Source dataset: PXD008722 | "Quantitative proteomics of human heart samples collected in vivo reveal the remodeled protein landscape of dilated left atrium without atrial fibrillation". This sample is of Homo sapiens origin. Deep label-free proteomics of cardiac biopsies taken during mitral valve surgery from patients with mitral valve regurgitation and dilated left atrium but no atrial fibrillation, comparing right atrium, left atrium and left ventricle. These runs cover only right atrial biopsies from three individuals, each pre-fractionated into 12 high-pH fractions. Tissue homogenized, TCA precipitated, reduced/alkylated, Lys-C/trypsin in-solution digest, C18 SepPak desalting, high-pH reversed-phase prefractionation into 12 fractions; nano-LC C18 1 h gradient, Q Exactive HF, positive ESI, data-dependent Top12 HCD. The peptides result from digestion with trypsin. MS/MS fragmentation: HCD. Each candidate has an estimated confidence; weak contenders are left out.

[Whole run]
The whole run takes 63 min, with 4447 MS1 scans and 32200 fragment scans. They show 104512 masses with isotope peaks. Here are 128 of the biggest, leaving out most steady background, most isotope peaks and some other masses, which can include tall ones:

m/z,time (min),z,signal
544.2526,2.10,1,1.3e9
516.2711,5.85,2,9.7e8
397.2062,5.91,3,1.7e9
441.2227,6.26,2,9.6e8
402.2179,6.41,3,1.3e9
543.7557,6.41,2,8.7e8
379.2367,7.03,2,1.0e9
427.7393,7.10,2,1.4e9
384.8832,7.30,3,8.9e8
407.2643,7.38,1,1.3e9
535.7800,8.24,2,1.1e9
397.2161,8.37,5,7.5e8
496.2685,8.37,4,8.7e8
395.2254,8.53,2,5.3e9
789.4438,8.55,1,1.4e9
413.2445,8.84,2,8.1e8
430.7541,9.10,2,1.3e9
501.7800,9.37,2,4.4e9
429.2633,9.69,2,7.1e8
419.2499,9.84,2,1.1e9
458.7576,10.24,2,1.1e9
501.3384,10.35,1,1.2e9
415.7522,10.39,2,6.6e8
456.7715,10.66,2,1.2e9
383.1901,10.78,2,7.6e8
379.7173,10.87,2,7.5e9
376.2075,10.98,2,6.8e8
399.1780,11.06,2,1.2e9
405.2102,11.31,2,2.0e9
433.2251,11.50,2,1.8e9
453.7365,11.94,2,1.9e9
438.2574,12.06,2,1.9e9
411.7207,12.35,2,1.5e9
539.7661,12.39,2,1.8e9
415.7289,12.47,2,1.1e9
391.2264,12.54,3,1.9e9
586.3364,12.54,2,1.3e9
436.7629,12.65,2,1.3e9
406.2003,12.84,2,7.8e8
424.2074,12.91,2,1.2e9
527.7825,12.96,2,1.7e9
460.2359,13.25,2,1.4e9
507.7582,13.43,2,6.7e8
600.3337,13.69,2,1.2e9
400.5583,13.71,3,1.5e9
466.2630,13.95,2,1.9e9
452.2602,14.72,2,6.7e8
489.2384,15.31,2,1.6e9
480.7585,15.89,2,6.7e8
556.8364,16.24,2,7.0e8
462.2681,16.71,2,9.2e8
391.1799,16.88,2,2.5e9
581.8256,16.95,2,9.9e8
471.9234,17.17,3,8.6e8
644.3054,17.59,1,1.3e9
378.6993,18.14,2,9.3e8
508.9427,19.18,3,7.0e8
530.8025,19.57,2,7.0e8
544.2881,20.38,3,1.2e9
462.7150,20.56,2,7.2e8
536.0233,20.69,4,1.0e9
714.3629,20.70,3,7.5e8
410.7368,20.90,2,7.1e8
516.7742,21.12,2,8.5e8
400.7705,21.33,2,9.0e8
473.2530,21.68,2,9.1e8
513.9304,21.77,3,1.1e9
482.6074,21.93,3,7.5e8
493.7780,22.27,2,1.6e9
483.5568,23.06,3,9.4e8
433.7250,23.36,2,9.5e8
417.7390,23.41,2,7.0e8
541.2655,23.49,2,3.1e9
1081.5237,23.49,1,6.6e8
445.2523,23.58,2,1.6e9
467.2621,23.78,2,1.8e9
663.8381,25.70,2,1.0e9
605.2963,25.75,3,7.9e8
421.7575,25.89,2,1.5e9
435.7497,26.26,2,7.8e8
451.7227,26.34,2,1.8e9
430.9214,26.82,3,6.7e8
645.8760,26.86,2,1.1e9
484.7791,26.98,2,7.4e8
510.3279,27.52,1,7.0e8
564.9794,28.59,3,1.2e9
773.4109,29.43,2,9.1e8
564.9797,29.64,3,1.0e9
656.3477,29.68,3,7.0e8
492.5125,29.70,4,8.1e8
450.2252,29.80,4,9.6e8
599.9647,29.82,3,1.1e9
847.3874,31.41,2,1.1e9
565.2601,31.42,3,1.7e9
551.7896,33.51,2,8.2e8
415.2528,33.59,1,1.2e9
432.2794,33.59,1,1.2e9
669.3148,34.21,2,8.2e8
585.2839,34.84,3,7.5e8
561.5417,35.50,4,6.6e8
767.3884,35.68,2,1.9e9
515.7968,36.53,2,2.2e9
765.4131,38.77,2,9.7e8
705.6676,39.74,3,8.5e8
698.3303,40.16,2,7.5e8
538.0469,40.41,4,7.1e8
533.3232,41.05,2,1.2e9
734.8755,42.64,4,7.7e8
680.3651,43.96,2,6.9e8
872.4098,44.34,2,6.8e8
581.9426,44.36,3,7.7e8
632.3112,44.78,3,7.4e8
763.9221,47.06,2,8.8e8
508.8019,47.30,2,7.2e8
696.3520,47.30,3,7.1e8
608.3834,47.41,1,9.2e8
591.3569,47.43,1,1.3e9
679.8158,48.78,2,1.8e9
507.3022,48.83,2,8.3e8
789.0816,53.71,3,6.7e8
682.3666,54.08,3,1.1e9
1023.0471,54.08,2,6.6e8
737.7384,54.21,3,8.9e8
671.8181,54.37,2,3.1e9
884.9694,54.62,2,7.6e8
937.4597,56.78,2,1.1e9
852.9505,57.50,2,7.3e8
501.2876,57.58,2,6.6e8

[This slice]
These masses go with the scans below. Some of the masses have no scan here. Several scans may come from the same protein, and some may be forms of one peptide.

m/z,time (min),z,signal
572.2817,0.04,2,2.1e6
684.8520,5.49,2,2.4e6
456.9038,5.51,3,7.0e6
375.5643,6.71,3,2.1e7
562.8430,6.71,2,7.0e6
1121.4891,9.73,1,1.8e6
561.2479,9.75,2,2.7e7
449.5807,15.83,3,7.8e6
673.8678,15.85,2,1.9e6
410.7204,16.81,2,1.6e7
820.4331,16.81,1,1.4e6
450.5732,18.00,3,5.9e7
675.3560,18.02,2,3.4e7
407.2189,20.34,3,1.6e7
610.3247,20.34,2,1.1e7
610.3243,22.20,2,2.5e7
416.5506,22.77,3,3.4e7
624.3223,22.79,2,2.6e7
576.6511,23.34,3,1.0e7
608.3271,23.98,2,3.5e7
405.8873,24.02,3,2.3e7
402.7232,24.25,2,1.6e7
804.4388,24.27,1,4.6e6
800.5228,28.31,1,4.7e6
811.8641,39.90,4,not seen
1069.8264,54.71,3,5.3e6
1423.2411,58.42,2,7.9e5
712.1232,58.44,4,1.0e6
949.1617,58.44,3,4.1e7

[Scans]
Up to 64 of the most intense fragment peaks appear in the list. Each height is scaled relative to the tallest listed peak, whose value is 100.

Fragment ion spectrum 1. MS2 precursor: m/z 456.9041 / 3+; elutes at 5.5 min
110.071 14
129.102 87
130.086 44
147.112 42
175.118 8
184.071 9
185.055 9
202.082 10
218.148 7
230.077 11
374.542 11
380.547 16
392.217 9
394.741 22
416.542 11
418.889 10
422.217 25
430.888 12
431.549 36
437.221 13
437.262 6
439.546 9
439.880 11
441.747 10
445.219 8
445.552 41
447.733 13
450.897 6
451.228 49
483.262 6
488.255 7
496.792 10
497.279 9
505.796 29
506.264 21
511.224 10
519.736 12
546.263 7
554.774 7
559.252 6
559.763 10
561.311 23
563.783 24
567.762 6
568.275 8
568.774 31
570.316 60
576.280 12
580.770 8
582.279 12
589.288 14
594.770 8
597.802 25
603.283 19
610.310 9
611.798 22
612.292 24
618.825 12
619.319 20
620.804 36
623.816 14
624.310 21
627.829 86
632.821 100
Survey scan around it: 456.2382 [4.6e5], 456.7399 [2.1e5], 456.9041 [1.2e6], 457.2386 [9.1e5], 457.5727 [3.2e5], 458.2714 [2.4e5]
Top hit: NDEHTRRELAK, probability 99%
Source protein: Transforming protein RhoA (RHOA, P61586)
Fragment matches: {"y1-18": 129.102, "y10^2": 627.829, "y9^2": 570.316, "p-17^3": 451.228, "y1-17": 130.086, "y1": 147.112, "y8^2": 505.796, "y9-18^2": 561.311, "b10^2": 611.798, "y10-17^2": 619.319, "b10-17^2": 603.283, "y9^3": 380.547, "Imm-H": 110.071, "y10-18^2": 618.825, "b9^2": 576.280, "b8^2": 519.736, "b2": 230.077, "a2": 202.082, "y8-18^2": 496.792, "b8-17^2": 511.224, "y10^3": 418.889, "y8-17^2": 497.279, "y2": 218.148, "p-18^3": 450.897, "b9-17^2": 567.762, "y7^2": 437.262}

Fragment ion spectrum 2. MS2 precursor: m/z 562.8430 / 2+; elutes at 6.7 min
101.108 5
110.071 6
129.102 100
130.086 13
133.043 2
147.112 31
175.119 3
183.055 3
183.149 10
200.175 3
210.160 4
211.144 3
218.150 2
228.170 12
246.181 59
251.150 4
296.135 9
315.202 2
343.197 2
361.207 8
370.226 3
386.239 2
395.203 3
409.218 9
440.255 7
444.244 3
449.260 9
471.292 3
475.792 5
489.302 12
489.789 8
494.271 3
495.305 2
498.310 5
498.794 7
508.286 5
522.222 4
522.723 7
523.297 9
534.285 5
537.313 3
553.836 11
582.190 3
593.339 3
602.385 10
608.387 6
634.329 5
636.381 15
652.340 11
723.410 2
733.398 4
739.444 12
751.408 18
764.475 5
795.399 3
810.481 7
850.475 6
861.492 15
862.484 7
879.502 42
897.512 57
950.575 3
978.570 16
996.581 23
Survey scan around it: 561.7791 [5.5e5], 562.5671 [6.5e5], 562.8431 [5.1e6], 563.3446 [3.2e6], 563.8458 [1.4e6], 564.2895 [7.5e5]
Top hit: KVSAHIKDVK, probability 99%
Source protein: Caveolae-associated protein 4 (CAVIN4, Q5BKX8)
Fragment matches: {"y1-18": 129.102, "y2": 246.181, "y8": 897.512, "b8": 879.502, "y1": 147.112, "y9": 996.581, "b9": 978.570, "b6": 636.381, "b8-18": 861.492, "y1-17": 130.086, "y6": 739.444, "b2": 228.170, "y4": 489.302, "p-18^2": 553.836, "y5": 602.385, "b5": 523.297, "int(SAH)": 296.135, "int(SAHI)": 409.218, "y8^2": 449.260, "y3": 361.207, "b9^2": 489.789, "y7": 810.481, "y9^2": 498.794, "b8^2": 440.255, "Imm-H": 110.071, "a6": 608.387, "a1": 101.108, "b7": 764.475, "int(HI)": 251.150, "b2-18": 210.160, "int(HIKD)": 494.271, "b2-17": 211.144, "y4-18": 471.292, "int(VSAH)": 395.203, "a9": 950.575, "a2": 200.175, "y6^2": 370.226, "a5": 495.305, "y3-18": 343.197, "b4": 386.239, "b3": 315.202}

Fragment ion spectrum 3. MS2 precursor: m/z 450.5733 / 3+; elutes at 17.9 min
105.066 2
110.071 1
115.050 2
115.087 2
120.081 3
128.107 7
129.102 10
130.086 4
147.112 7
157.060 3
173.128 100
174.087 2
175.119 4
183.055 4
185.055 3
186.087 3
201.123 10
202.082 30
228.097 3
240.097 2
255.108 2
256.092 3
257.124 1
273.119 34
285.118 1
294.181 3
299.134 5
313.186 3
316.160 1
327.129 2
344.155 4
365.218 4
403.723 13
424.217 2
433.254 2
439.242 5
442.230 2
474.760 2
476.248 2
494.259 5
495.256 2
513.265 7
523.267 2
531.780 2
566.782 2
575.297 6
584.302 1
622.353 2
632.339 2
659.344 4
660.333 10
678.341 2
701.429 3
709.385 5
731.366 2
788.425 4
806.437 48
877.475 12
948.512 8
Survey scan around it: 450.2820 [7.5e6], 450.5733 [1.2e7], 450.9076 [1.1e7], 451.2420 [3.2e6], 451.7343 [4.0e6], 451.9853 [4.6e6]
Top hit: SISNAAPSKEAFK, probability 99%
Source protein: Caveolae-associated protein 4 (CAVIN4, Q5BKX8)
Fragment matches: {"a2": 173.128, "y7": 806.437, "int(SNA)": 273.119, "int(SN)": 202.082, "y7^2": 403.723, "y8": 877.475, "int(PSKEAF)": 660.333, "b2": 201.123, "y1-18": 129.102, "y9": 948.512, "int(PSKEA)": 513.265, "y1": 147.112, "y11^2": 575.297, "y8^2": 439.242, "y6": 709.385, "y4": 494.259, "y1-17": 130.086, "int(SNAA)": 344.155, "y3": 365.218, "y7-18": 788.425, "int(PSK)": 313.186, "Imm-F": 120.081, "int(NA)": 186.087, "y2": 294.181, "int(PSKE)": 442.230, "int(SN-28)": 174.087, "y5": 622.353, "int(SNA-18)": 255.108, "y9^2": 474.760, "y10^2": 531.780, "y11-17^2": 566.782, "y10-17^2": 523.267, "y4-18": 476.248, "int(NAA)": 257.124}

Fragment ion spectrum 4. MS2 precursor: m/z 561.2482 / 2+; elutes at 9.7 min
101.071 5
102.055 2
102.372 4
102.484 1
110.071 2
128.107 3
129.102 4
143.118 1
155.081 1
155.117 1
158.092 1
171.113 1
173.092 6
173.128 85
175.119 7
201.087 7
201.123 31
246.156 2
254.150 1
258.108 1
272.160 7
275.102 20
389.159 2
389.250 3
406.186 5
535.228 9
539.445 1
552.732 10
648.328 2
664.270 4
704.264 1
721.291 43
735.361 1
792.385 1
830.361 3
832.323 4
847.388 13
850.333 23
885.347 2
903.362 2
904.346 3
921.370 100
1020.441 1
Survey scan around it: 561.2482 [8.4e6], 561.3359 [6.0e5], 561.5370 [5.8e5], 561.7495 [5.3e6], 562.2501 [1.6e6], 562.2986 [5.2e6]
Top hit: TVAEGEEC(+57.02)AR, probability 99%
Source protein: Caveolae-associated protein 4 (CAVIN4, Q5BKX8)
Fragment matches: {"y8": 921.370, "a2": 173.128, "y6": 721.291, "b2": 201.123, "y7": 850.333, "p-17^2": 552.732, "y4": 535.228, "b3": 272.160, "int(AE)": 201.087, "y1": 175.119, "int(AE-28)": 173.092, "y3": 406.186, "y7-18": 832.323, "y5": 664.270, "y8-17": 904.346, "y2": 246.156, "Imm-E": 102.055, "y3-17": 389.159, "y8-18": 903.362, "b3-18": 254.150, "y6-17": 704.264, "int(AEG)": 258.108, "y9": 1020.441, "int(VA-28)": 143.118, "y1-17": 158.092, "int(VA)": 171.113}

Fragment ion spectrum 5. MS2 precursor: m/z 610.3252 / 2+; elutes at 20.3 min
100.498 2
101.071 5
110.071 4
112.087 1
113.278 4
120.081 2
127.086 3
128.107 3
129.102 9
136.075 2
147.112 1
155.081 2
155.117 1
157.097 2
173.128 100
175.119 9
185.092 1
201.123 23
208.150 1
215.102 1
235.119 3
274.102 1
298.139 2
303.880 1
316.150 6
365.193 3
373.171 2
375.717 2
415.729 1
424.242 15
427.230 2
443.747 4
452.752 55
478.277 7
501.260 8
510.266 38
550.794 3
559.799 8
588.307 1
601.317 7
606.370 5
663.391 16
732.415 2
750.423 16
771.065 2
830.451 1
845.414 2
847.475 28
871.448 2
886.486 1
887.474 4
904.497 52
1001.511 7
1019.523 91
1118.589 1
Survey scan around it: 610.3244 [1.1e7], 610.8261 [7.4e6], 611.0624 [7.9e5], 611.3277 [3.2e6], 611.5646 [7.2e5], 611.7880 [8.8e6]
Top hit: TVDGPSGKLW(+3.99)R, probability 90%
Source protein: Glyceraldehyde-3-phosphate dehydrogenase (GAPDH, P04406)
Fragment matches: {"a2": 173.128, "y9": 1019.523, "y8^2": 452.752, "y8": 904.497, "y9^2": 510.266, "y7": 847.475, "b2": 201.123, "y6": 750.423, "y5": 663.391, "y7^2": 424.242, "y1": 175.119, "y10^2": 559.799, "y9-18^2": 501.260, "p-18^2": 601.317, "y3": 478.277, "y9-18": 1001.511, "b3": 316.150, "y4": 606.370, "y8-17": 887.474, "y8-18^2": 443.747, "y10-18^2": 550.794, "y2": 365.193, "int(GP-28)": 127.086, "y6^2": 375.717, "int(GP)": 155.081, "b3-18": 298.139, "b4": 373.171, "int(PS-28)": 157.097, "y6-18": 732.415, "y10": 1118.589, "Imm-R-17": 112.087, "y8-18": 886.486, "int(VD)": 215.102, "y7-17^2": 415.729, "int(PS)": 185.092, "y7-17": 830.451}

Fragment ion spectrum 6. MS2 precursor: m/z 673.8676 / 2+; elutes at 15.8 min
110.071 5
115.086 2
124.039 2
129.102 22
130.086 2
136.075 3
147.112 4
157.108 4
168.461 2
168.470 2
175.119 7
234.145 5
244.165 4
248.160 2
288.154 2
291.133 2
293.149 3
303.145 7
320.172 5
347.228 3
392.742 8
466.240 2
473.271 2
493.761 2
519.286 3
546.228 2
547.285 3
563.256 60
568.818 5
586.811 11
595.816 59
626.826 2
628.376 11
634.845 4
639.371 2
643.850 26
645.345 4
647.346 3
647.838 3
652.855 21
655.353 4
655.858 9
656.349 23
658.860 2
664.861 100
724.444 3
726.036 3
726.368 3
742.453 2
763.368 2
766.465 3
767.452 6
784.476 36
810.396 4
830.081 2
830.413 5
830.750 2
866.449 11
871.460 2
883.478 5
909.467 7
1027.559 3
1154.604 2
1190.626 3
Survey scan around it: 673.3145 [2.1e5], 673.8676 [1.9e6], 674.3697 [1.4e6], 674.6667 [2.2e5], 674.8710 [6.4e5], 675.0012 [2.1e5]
Top hit: YRGADGPLRVSR, probability 90%
Source protein: Choline dehydrogenase, mitochondrial (CHDH, Q8NE62)
Fragment matches: {"p-18^2": 664.861, "b5": 563.256, "y7": 784.476, "b11^2": 586.811, "y7^2": 392.742, "b2-17": 303.145, "y1": 175.119, "y7-17": 767.452, "b8": 830.413, "b2": 320.172, "y1-18": 157.108, "y10": 1027.559, "Imm-Y": 136.075, "y7-18": 766.465, "b11-18": 1154.604, "b9^2": 493.761, "b5-17": 546.228}

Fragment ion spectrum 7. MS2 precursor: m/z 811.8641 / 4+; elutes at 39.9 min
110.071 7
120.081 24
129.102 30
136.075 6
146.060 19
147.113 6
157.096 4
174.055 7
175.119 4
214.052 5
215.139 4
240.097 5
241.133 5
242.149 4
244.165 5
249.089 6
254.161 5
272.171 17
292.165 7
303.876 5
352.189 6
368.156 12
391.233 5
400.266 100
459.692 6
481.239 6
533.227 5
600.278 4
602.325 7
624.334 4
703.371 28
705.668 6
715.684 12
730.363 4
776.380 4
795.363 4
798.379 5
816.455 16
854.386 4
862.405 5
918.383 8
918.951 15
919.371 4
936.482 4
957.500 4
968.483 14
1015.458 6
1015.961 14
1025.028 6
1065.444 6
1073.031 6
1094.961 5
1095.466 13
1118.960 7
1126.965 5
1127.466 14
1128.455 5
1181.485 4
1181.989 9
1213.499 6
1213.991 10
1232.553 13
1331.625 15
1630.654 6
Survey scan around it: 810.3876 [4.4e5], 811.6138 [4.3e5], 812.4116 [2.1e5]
Top hit: none found

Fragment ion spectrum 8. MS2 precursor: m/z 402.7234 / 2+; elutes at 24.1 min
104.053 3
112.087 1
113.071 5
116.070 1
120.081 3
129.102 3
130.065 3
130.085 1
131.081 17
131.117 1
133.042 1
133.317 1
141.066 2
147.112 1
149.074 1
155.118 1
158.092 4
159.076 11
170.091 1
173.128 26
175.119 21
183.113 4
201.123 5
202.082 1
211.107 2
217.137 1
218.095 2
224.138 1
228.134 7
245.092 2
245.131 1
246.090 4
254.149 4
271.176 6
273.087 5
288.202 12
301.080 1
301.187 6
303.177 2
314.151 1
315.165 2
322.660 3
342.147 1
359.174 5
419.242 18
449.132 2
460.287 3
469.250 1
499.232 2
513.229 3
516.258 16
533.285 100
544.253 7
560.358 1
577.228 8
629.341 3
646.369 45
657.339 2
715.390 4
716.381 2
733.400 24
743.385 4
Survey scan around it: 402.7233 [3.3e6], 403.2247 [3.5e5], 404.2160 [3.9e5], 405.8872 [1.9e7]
Top hit: ASINMLR, probability 99%
Source protein: Large ribosomal subunit protein uL30 (RPL7, P18124)
Fragment matches: {"y4": 533.285, "y5": 646.369, "int(SI-28)": 173.128, "y6": 733.400, "y1": 175.119, "y3": 419.242, "a2": 131.081, "y4-17": 516.258, "y2": 288.202, "b2": 159.076, "int(IN)": 228.134, "y2-17": 271.176, "int(INM)": 359.174, "int(SI)": 201.123, "b3-18": 254.149, "int(SI-18)": 183.113, "y6-18": 715.390, "int(NM)": 246.090, "y1-17": 158.092, "Imm-M": 104.053, "y5-17": 629.341, "y6-17": 716.381, "int(NM-28)": 218.095, "int(SIN)": 315.165, "b2-18": 141.066, "b5-18": 499.232, "int(ML-28)": 217.137, "Imm-R-17": 112.087, "int(ML)": 245.131}

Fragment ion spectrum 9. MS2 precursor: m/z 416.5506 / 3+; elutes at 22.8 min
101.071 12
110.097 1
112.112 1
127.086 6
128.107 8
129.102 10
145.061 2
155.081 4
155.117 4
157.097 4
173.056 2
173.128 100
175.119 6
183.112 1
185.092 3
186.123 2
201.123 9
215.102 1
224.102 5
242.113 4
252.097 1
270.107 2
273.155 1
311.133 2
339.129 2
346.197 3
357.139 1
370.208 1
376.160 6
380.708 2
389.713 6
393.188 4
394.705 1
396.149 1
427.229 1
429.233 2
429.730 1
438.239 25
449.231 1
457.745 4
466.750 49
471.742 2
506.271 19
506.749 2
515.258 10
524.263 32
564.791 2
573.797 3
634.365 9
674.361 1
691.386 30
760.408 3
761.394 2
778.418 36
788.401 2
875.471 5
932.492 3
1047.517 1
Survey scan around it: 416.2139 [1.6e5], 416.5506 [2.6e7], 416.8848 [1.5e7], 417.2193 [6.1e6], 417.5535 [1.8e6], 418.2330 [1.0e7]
Compared with scan 5, this peptide measures about 27.99 Da heavier. Recurring here: scan 5's b2 and y1. Moved by the same mass: scan 5's y2 to 393.188, y3 to 506.271, y4 to 634.365, y5 to 691.386, y6 to 778.418.
Top hit: TVDGPSGKLW(+31.99)R, probability 90%
Source protein: Glyceraldehyde-3-phosphate dehydrogenase (GAPDH, P04406)
Fragment matches: {"a2": 173.128, "y8^2": 466.750, "y6": 778.418, "y9^2": 524.263, "y5": 691.386, "y7^2": 438.239, "y3": 506.271, "y9-18^2": 515.258, "y4": 634.365, "b2": 201.123, "y2-17": 376.160, "int(GP-28)": 127.086, "y6^2": 389.713, "y1": 175.119, "y7": 875.471, "int(GPS-18)": 224.102, "y2": 393.188, "int(PS-28)": 157.097, "y8-18^2": 457.745, "int(GP)": 155.081, "int(GPS)": 242.113, "y10^2": 573.797, "int(PS)": 185.092, "y8": 932.492, "y5^2": 346.197, "y6-18": 760.408, "y6-17": 761.394, "int(SG)": 145.061, "int(GK)": 186.123, "y6-18^2": 380.708, "int(DGP)": 270.107, "int(DG)": 173.056, "y10-18^2": 564.791, "y7-18^2": 429.233, "y7-17^2": 429.730, "int(PSGK)": 370.208, "y5-17": 674.361, "int(VD)": 215.102, "b2-18": 183.112, "y9": 1047.517, "int(SGK)": 273.155, "int(DGPS)": 357.139}

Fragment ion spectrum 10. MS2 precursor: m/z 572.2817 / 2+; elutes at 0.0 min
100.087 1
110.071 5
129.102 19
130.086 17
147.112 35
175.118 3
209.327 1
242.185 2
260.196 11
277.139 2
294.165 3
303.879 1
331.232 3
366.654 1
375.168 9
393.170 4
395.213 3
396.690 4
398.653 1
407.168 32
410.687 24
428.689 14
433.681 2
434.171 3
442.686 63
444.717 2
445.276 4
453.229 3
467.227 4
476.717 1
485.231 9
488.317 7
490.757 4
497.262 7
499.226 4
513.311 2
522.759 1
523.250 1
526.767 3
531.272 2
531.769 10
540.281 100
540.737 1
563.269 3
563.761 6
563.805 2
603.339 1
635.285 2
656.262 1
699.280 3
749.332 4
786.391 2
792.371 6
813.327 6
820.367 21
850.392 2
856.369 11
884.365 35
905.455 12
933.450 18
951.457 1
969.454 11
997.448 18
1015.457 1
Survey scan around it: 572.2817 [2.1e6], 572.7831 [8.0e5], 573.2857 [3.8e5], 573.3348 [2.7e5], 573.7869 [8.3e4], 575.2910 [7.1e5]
Top hit: HREM(+15.99)ENAIK, probability 99%
Source protein: Caveolae-associated protein 4 (CAVIN4, Q5BKX8)
Fragment matches: {"p-64^2": 540.281, "b7^2": 442.686, "y1": 147.112, "b7": 884.365, "b6^2": 407.168, "b7-64": 820.367, "y1-18": 129.102, "b8-64": 933.450, "b8": 997.448, "y1-17": 130.086, "y2": 260.196, "a7": 856.369, "a8": 969.454, "p-17^2": 563.761, "b6": 813.327, "Imm-H": 110.071, "y4": 445.276, "b8^2": 499.226, "b6-64": 749.332, "b5": 699.280, "b7-17^2": 434.171, "y3": 331.232, "b2": 294.165, "p-18^2": 563.269, "a3": 395.213, "b2-17": 277.139, "y7": 850.392, "y2-18": 242.185, "b5-64": 635.285, "y7-64": 786.391, "b7-18^2": 433.681, "b6-17^2": 398.653}

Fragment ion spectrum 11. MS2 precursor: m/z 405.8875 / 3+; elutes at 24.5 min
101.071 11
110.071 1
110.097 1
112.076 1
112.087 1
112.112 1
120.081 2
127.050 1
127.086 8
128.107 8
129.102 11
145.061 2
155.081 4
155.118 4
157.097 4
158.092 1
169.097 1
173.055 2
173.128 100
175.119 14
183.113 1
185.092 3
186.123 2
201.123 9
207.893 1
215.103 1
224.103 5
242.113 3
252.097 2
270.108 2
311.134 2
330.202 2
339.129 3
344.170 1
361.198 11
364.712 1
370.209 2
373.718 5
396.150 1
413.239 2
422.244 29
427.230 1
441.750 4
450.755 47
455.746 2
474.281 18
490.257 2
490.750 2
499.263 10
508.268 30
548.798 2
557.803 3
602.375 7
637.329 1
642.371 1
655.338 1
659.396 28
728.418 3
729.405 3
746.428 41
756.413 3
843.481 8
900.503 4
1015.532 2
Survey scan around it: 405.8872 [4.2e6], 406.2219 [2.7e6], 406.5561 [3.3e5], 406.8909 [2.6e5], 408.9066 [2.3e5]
Against scan 5, this peptide measures about 4.00 Da lighter. The peaks in common include scan 5's b2 and y1. Shifted by that mass: that scan's y2 to 361.198, y3 to 474.281, y4 to 602.375, y5 to 659.396, y6 to 746.428.
Top hit: TVDGPSGKLWR, probability 99%
Source protein: Glyceraldehyde-3-phosphate dehydrogenase (GAPDH, P04406)
Fragment matches: {"a2": 173.128, "y8^2": 450.755, "y6": 746.428, "y9^2": 508.268, "y7^2": 422.244, "y5": 659.396, "y3": 474.281, "y1": 175.119, "y2": 361.198, "y9-18^2": 499.263, "b2": 201.123, "y7": 843.481, "int(GP-28)": 127.086, "y4": 602.375, "int(GPS-18)": 224.103, "y6^2": 373.718, "int(PS-28)": 157.097, "y8": 900.503, "y8-18^2": 441.750, "int(GP)": 155.081, "y6-18": 728.418, "int(PS)": 185.092, "int(GPS)": 242.113, "y6-17": 729.405, "y10^2": 557.803, "int(SG)": 145.061, "y7-18^2": 413.239, "y9": 1015.532, "y5^2": 330.202, "int(DG)": 173.055, "int(GK)": 186.123, "int(DGP)": 270.108, "y10-18^2": 548.798, "int(PSGK)": 370.209, "y1-17": 158.092, "y2-17": 344.170, "int(VD)": 215.103, "y5-17": 642.371, "y6-18^2": 364.712, "int(SG-18)": 127.050, "b2-18": 183.113, "Imm-R-17": 112.087}

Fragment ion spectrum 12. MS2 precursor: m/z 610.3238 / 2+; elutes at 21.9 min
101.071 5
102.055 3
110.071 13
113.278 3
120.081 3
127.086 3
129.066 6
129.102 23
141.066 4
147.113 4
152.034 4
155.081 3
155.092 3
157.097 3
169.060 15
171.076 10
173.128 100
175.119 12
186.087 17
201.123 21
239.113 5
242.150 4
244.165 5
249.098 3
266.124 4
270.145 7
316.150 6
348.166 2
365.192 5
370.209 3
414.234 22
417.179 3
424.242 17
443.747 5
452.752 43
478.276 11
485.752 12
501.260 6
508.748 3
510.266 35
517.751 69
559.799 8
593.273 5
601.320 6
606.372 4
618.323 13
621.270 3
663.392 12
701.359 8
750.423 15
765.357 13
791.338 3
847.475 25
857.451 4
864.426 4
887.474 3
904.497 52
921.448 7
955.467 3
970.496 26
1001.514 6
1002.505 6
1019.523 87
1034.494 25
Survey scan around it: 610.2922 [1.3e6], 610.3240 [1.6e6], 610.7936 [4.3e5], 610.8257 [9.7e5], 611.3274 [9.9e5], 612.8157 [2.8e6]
Same precursor as scan 5, but 2 min later. The peaks in common include that scan's y6, y7, y7^2, y8, y8^2, y9, y9^2 and y10^2.
Top hit: TVDGPSGKLW(+3.99)R, probability 90%
Source protein: Glyceraldehyde-3-phosphate dehydrogenase (GAPDH, P04406)
Fragment matches: {"a2": 173.128, "y9": 1019.523, "y8": 904.497, "y8^2": 452.752, "y9^2": 510.266, "y7": 847.475, "b2": 201.123, "y7^2": 424.242, "y6": 750.423, "y5": 663.392, "y1": 175.119, "y3": 478.276, "y10^2": 559.799, "y9-17": 1002.505, "b3": 316.150, "y9-18": 1001.514, "p-18^2": 601.320, "y9-18^2": 501.260, "y2": 365.192, "y8-18^2": 443.747, "y4": 606.372, "y8-17": 887.474, "int(GP-28)": 127.086, "int(GP)": 155.081, "int(PSGK)": 370.209, "y2-17": 348.166}

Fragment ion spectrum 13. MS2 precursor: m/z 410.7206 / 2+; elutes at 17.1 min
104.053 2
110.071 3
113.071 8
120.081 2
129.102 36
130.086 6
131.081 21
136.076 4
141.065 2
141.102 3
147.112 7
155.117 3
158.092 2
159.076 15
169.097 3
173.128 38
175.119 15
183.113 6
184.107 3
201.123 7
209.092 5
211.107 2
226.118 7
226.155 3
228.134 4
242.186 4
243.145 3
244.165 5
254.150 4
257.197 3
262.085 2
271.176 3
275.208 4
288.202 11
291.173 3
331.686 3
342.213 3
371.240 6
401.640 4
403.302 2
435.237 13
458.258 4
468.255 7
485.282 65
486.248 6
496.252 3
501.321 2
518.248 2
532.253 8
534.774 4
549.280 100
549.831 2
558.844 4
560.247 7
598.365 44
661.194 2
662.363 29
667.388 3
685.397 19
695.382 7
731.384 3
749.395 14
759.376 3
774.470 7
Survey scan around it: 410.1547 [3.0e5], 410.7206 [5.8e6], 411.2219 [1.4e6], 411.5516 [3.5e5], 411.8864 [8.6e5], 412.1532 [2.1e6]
Against scan 8, this peptide measures about 15.99 Da heavier. The peaks in common include scan 8's b2, y1 and y2. Shifted by that mass: that scan's y3 to 435.237, y4 to 549.280, y5 to 662.363, y6 to 749.395.
Top hit: ASINM(+15.99)LR, probability 99%
Source protein: Large ribosomal subunit protein uL30 (RPL7, P18124)
Fragment matches: {"y4": 549.280, "y4-64": 485.282, "y5-64": 598.365, "y5": 662.363, "a2": 131.081, "y6-64": 685.397, "b2": 159.076, "y1": 175.119, "y6": 749.395, "y3": 435.237, "y2": 288.202, "y4-17": 532.253, "y3-64": 371.240, "a3": 244.165, "b3-18": 254.150, "y6-18": 731.384, "y5^2": 331.686, "y2-17": 271.176, "Imm-M": 104.053, "b2-18": 141.065, "y1-17": 158.092}

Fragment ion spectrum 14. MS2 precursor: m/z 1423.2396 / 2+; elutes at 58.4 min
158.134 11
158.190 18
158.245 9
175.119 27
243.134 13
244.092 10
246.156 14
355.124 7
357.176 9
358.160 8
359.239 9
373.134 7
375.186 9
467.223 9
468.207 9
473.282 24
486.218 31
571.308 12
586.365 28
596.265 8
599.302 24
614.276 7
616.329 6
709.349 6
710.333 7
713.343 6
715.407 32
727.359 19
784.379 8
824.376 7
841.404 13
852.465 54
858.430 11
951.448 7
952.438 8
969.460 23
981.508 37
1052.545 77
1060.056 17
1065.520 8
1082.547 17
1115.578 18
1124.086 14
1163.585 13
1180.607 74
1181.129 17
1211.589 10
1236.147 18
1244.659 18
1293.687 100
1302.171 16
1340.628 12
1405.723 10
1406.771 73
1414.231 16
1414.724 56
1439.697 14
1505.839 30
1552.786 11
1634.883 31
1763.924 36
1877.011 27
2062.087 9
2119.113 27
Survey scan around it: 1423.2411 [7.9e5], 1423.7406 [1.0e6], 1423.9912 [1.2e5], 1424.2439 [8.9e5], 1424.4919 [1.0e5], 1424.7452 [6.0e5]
Top hit: LEDQLQGGQLEEVILQAEHELNLAR, probability 99%
Source protein: NADH dehydrogenase [ubiquinone] 1 alpha subcomplex subunit 5 (NDUFA5, Q16718)
Fragment matches: {"y11": 1293.687, "y9": 1052.545, "y10": 1180.607, "y12": 1406.771, "p-17^2": 1414.724, "y7": 852.465, "y8": 981.508, "y15": 1763.924, "y6": 715.407, "y14": 1634.883, "b4": 486.218, "y13": 1505.839, "y5": 586.365, "y1": 175.119, "y19": 2119.113, "y16": 1877.011, "b5": 599.302, "y4": 473.282, "b9": 969.460, "b6": 727.359, "y20-17^2": 1115.578, "y22-17^2": 1236.147, "y22^2": 1244.659, "y19^2": 1060.056, "b10": 1082.547, "y23^2": 1302.171, "p-18^2": 1414.231, "y20^2": 1124.086, "y2": 246.156, "b13": 1439.697, "y10-17": 1163.585, "b8": 841.404, "b2": 243.134, "b12": 1340.628, "a5": 571.308, "b14": 1552.786, "b11": 1211.589, "int(DQ)": 244.092, "y3": 359.239, "y18": 2062.087, "int(DQL)": 357.176, "b4-18": 468.207, "b9-17": 952.438, "b7": 784.379, "b3": 358.160, "b10-17": 1065.520, "b6-17": 710.333, "int(EDQ-18)": 355.124, "b8-17": 824.376, "b9-18": 951.448, "int(EDQ)": 373.134, "b6-18": 709.349}

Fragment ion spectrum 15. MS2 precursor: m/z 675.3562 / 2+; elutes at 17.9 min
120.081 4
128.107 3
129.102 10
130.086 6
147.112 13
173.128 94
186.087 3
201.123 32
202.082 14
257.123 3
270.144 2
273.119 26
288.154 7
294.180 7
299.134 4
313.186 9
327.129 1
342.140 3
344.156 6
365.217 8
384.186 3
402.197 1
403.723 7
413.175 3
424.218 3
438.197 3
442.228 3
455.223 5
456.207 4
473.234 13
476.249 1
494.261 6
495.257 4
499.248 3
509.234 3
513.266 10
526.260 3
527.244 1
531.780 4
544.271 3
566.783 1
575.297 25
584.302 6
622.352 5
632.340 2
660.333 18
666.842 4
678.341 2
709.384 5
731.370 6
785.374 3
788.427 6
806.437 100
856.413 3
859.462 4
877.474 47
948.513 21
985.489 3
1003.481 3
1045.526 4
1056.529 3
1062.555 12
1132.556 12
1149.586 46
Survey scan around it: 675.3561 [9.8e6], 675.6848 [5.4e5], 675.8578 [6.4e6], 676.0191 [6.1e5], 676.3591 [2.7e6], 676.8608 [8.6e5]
Same neutral mass as scan 3, in a different charge state and at about the same time. Recurring here: scan 3's y5, y6, y7, y7^2, y8, y9, y10^2 and y11^2.
Top hit: SISNAAPSKEAFK, probability 99%
Source protein: Caveolae-associated protein 4 (CAVIN4, Q5BKX8)
Fragment matches: {"y7": 806.437, "a2": 173.128, "y8": 877.474, "y11": 1149.586, "b2": 201.123, "int(SNA)": 273.119, "y11^2": 575.297, "y9": 948.513, "int(PSKEAF)": 660.333, "int(SN)": 202.082, "b5": 473.234, "y1": 147.112, "y11-17": 1132.556, "y10": 1062.555, "int(PSKEA)": 513.266, "y1-18": 129.102, "int(PSK)": 313.186, "y3": 365.217, "y2": 294.180, "y7^2": 403.723, "b3": 288.154, "y1-17": 130.086, "y7-18": 788.427, "y4": 494.261, "int(SNAA)": 344.156, "b5-18": 455.223, "y6": 709.384, "y5": 622.352, "Imm-F": 120.081, "b5-17": 456.207, "y10-17": 1045.526, "y8-18": 859.462, "p-17^2": 666.842, "y10^2": 531.780, "b4-18": 384.186, "int(PSKE)": 442.228, "b6-18": 526.260, "int(NA)": 186.087, "b10": 985.489, "b6": 544.271, "b11": 1056.529, "int(NAA)": 257.123, "b3-18": 270.144, "b4": 402.197, "y11-17^2": 566.783, "y4-18": 476.249, "b6-17": 527.244}

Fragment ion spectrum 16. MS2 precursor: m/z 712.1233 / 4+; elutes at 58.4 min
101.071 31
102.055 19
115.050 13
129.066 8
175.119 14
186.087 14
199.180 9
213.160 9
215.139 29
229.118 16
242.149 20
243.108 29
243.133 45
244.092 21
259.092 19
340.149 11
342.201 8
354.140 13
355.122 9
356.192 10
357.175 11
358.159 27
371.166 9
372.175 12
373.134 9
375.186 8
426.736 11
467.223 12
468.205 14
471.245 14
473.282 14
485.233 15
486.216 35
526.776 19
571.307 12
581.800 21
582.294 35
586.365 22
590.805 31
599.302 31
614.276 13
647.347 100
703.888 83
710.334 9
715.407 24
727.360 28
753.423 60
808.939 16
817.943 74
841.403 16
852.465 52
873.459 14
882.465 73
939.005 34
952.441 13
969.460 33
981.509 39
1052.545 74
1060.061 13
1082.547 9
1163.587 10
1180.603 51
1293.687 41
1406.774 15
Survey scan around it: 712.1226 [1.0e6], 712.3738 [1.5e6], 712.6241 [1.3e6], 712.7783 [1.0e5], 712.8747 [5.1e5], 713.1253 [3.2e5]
The same neutral mass as scan 14, at another charge and at about the same time. Recurring here: scan 14's y6, y7, y8, y9, y10, y11, y12 and y19^2.
Top hit: LEDQLQGGQLEEVILQAEHELNLAR, probability 99%
Source protein: NADH dehydrogenase [ubiquinone] 1 alpha subcomplex subunit 5 (NDUFA5, Q16718)
Fragment matches: {"y11^2": 647.347, "y12^2": 703.888, "y9": 1052.545, "y14^2": 817.943, "y15^2": 882.465, "y13^2": 753.423, "y7": 852.465, "y10": 1180.603, "b2": 243.133, "y11": 1293.687, "y8": 981.509, "y10-17^2": 582.294, "b4": 486.216, "y16^2": 939.005, "b9": 969.460, "y10^2": 590.805, "b5": 599.302, "Imm-Q": 101.071, "int(QGG)": 243.108, "a2": 215.139, "b6": 727.360, "b3": 358.159, "y6": 715.407, "y5": 586.365, "y10-18^2": 581.800, "int(DQ)": 244.092, "int(QL)": 242.149, "y9^2": 526.776, "Imm-E": 102.055, "int(EE)": 259.092, "b8": 841.403, "y14-18^2": 808.939, "int(EV)": 229.118, "int(DQLQ)": 485.233, "y12": 1406.774, "y4": 473.282, "y1": 175.119, "int(QG)": 186.087, "y15-18^2": 873.459, "int(LEEV)": 471.245, "b4-18": 468.205, "b9-17": 952.441, "int(GG)": 115.050, "y19^2": 1060.061, "a5": 571.307, "int(LEE)": 372.175, "int(DQL)": 357.175, "y7^2": 426.736, "b3-18": 340.149, "int(LQGG)": 356.192, "y10-17": 1163.587, "int(EDQ-18)": 355.122, "b10": 1082.547, "int(EDQ)": 373.134, "int(VI)": 213.160, "b6-17": 710.334, "int(QGGQ)": 371.166, "int(EVI)": 342.201}

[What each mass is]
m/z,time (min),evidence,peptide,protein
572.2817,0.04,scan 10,HREM(+15.99)ENAIK,CAVIN4
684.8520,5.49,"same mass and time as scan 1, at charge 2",NDEHTRRELAK,RHOA
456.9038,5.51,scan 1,NDEHTRRELAK,RHOA
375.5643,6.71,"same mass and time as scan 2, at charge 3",KVSAHIKDVK,CAVIN4
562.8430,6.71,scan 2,KVSAHIKDVK,CAVIN4
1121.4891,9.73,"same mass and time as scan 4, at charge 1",TVAEGEEC(+57.02)AR,CAVIN4
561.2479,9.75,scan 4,TVAEGEEC(+57.02)AR,CAVIN4
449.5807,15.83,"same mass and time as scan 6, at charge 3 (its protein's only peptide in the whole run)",YRGADGPLRVSR,CHDH (rests on one peptide)
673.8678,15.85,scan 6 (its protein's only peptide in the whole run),YRGADGPLRVSR,CHDH (rests on one peptide)
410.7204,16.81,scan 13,ASINM(+15.99)LR,RPL7
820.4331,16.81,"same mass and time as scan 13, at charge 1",ASINM(+15.99)LR,RPL7
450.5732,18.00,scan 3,SISNAAPSKEAFK,CAVIN4
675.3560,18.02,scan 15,SISNAAPSKEAFK,CAVIN4
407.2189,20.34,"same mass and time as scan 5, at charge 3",TVDGPSGKLW(+3.99)R,GAPDH
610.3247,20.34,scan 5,TVDGPSGKLW(+3.99)R,GAPDH
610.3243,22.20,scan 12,TVDGPSGKLW(+3.99)R,GAPDH
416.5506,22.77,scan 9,TVDGPSGKLW(+31.99)R,GAPDH
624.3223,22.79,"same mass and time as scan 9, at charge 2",TVDGPSGKLW(+31.99)R,GAPDH
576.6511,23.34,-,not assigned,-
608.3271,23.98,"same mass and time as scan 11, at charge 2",TVDGPSGKLWR,GAPDH
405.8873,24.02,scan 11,TVDGPSGKLWR,GAPDH
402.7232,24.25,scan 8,ASINMLR,RPL7
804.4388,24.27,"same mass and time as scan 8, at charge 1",ASINMLR,RPL7
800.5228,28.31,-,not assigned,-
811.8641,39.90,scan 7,not assigned,-
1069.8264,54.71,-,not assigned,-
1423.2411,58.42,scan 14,LEDQLQGGQLEEVILQAEHELNLAR,NDUFA5
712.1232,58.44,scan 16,LEDQLQGGQLEEVILQAEHELNLAR,NDUFA5
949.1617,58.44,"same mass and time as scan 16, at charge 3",LEDQLQGGQLEEVILQAEHELNLAR,NDUFA5

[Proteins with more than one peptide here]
- Scans 2, 3, 4, 10 and 15: 4 peptides of Caveolae-associated protein 4 (CAVIN4, Q5BKX8). These scans cover residues 58-66, 95-104, 258-270 and 281-290 of its 364 residues.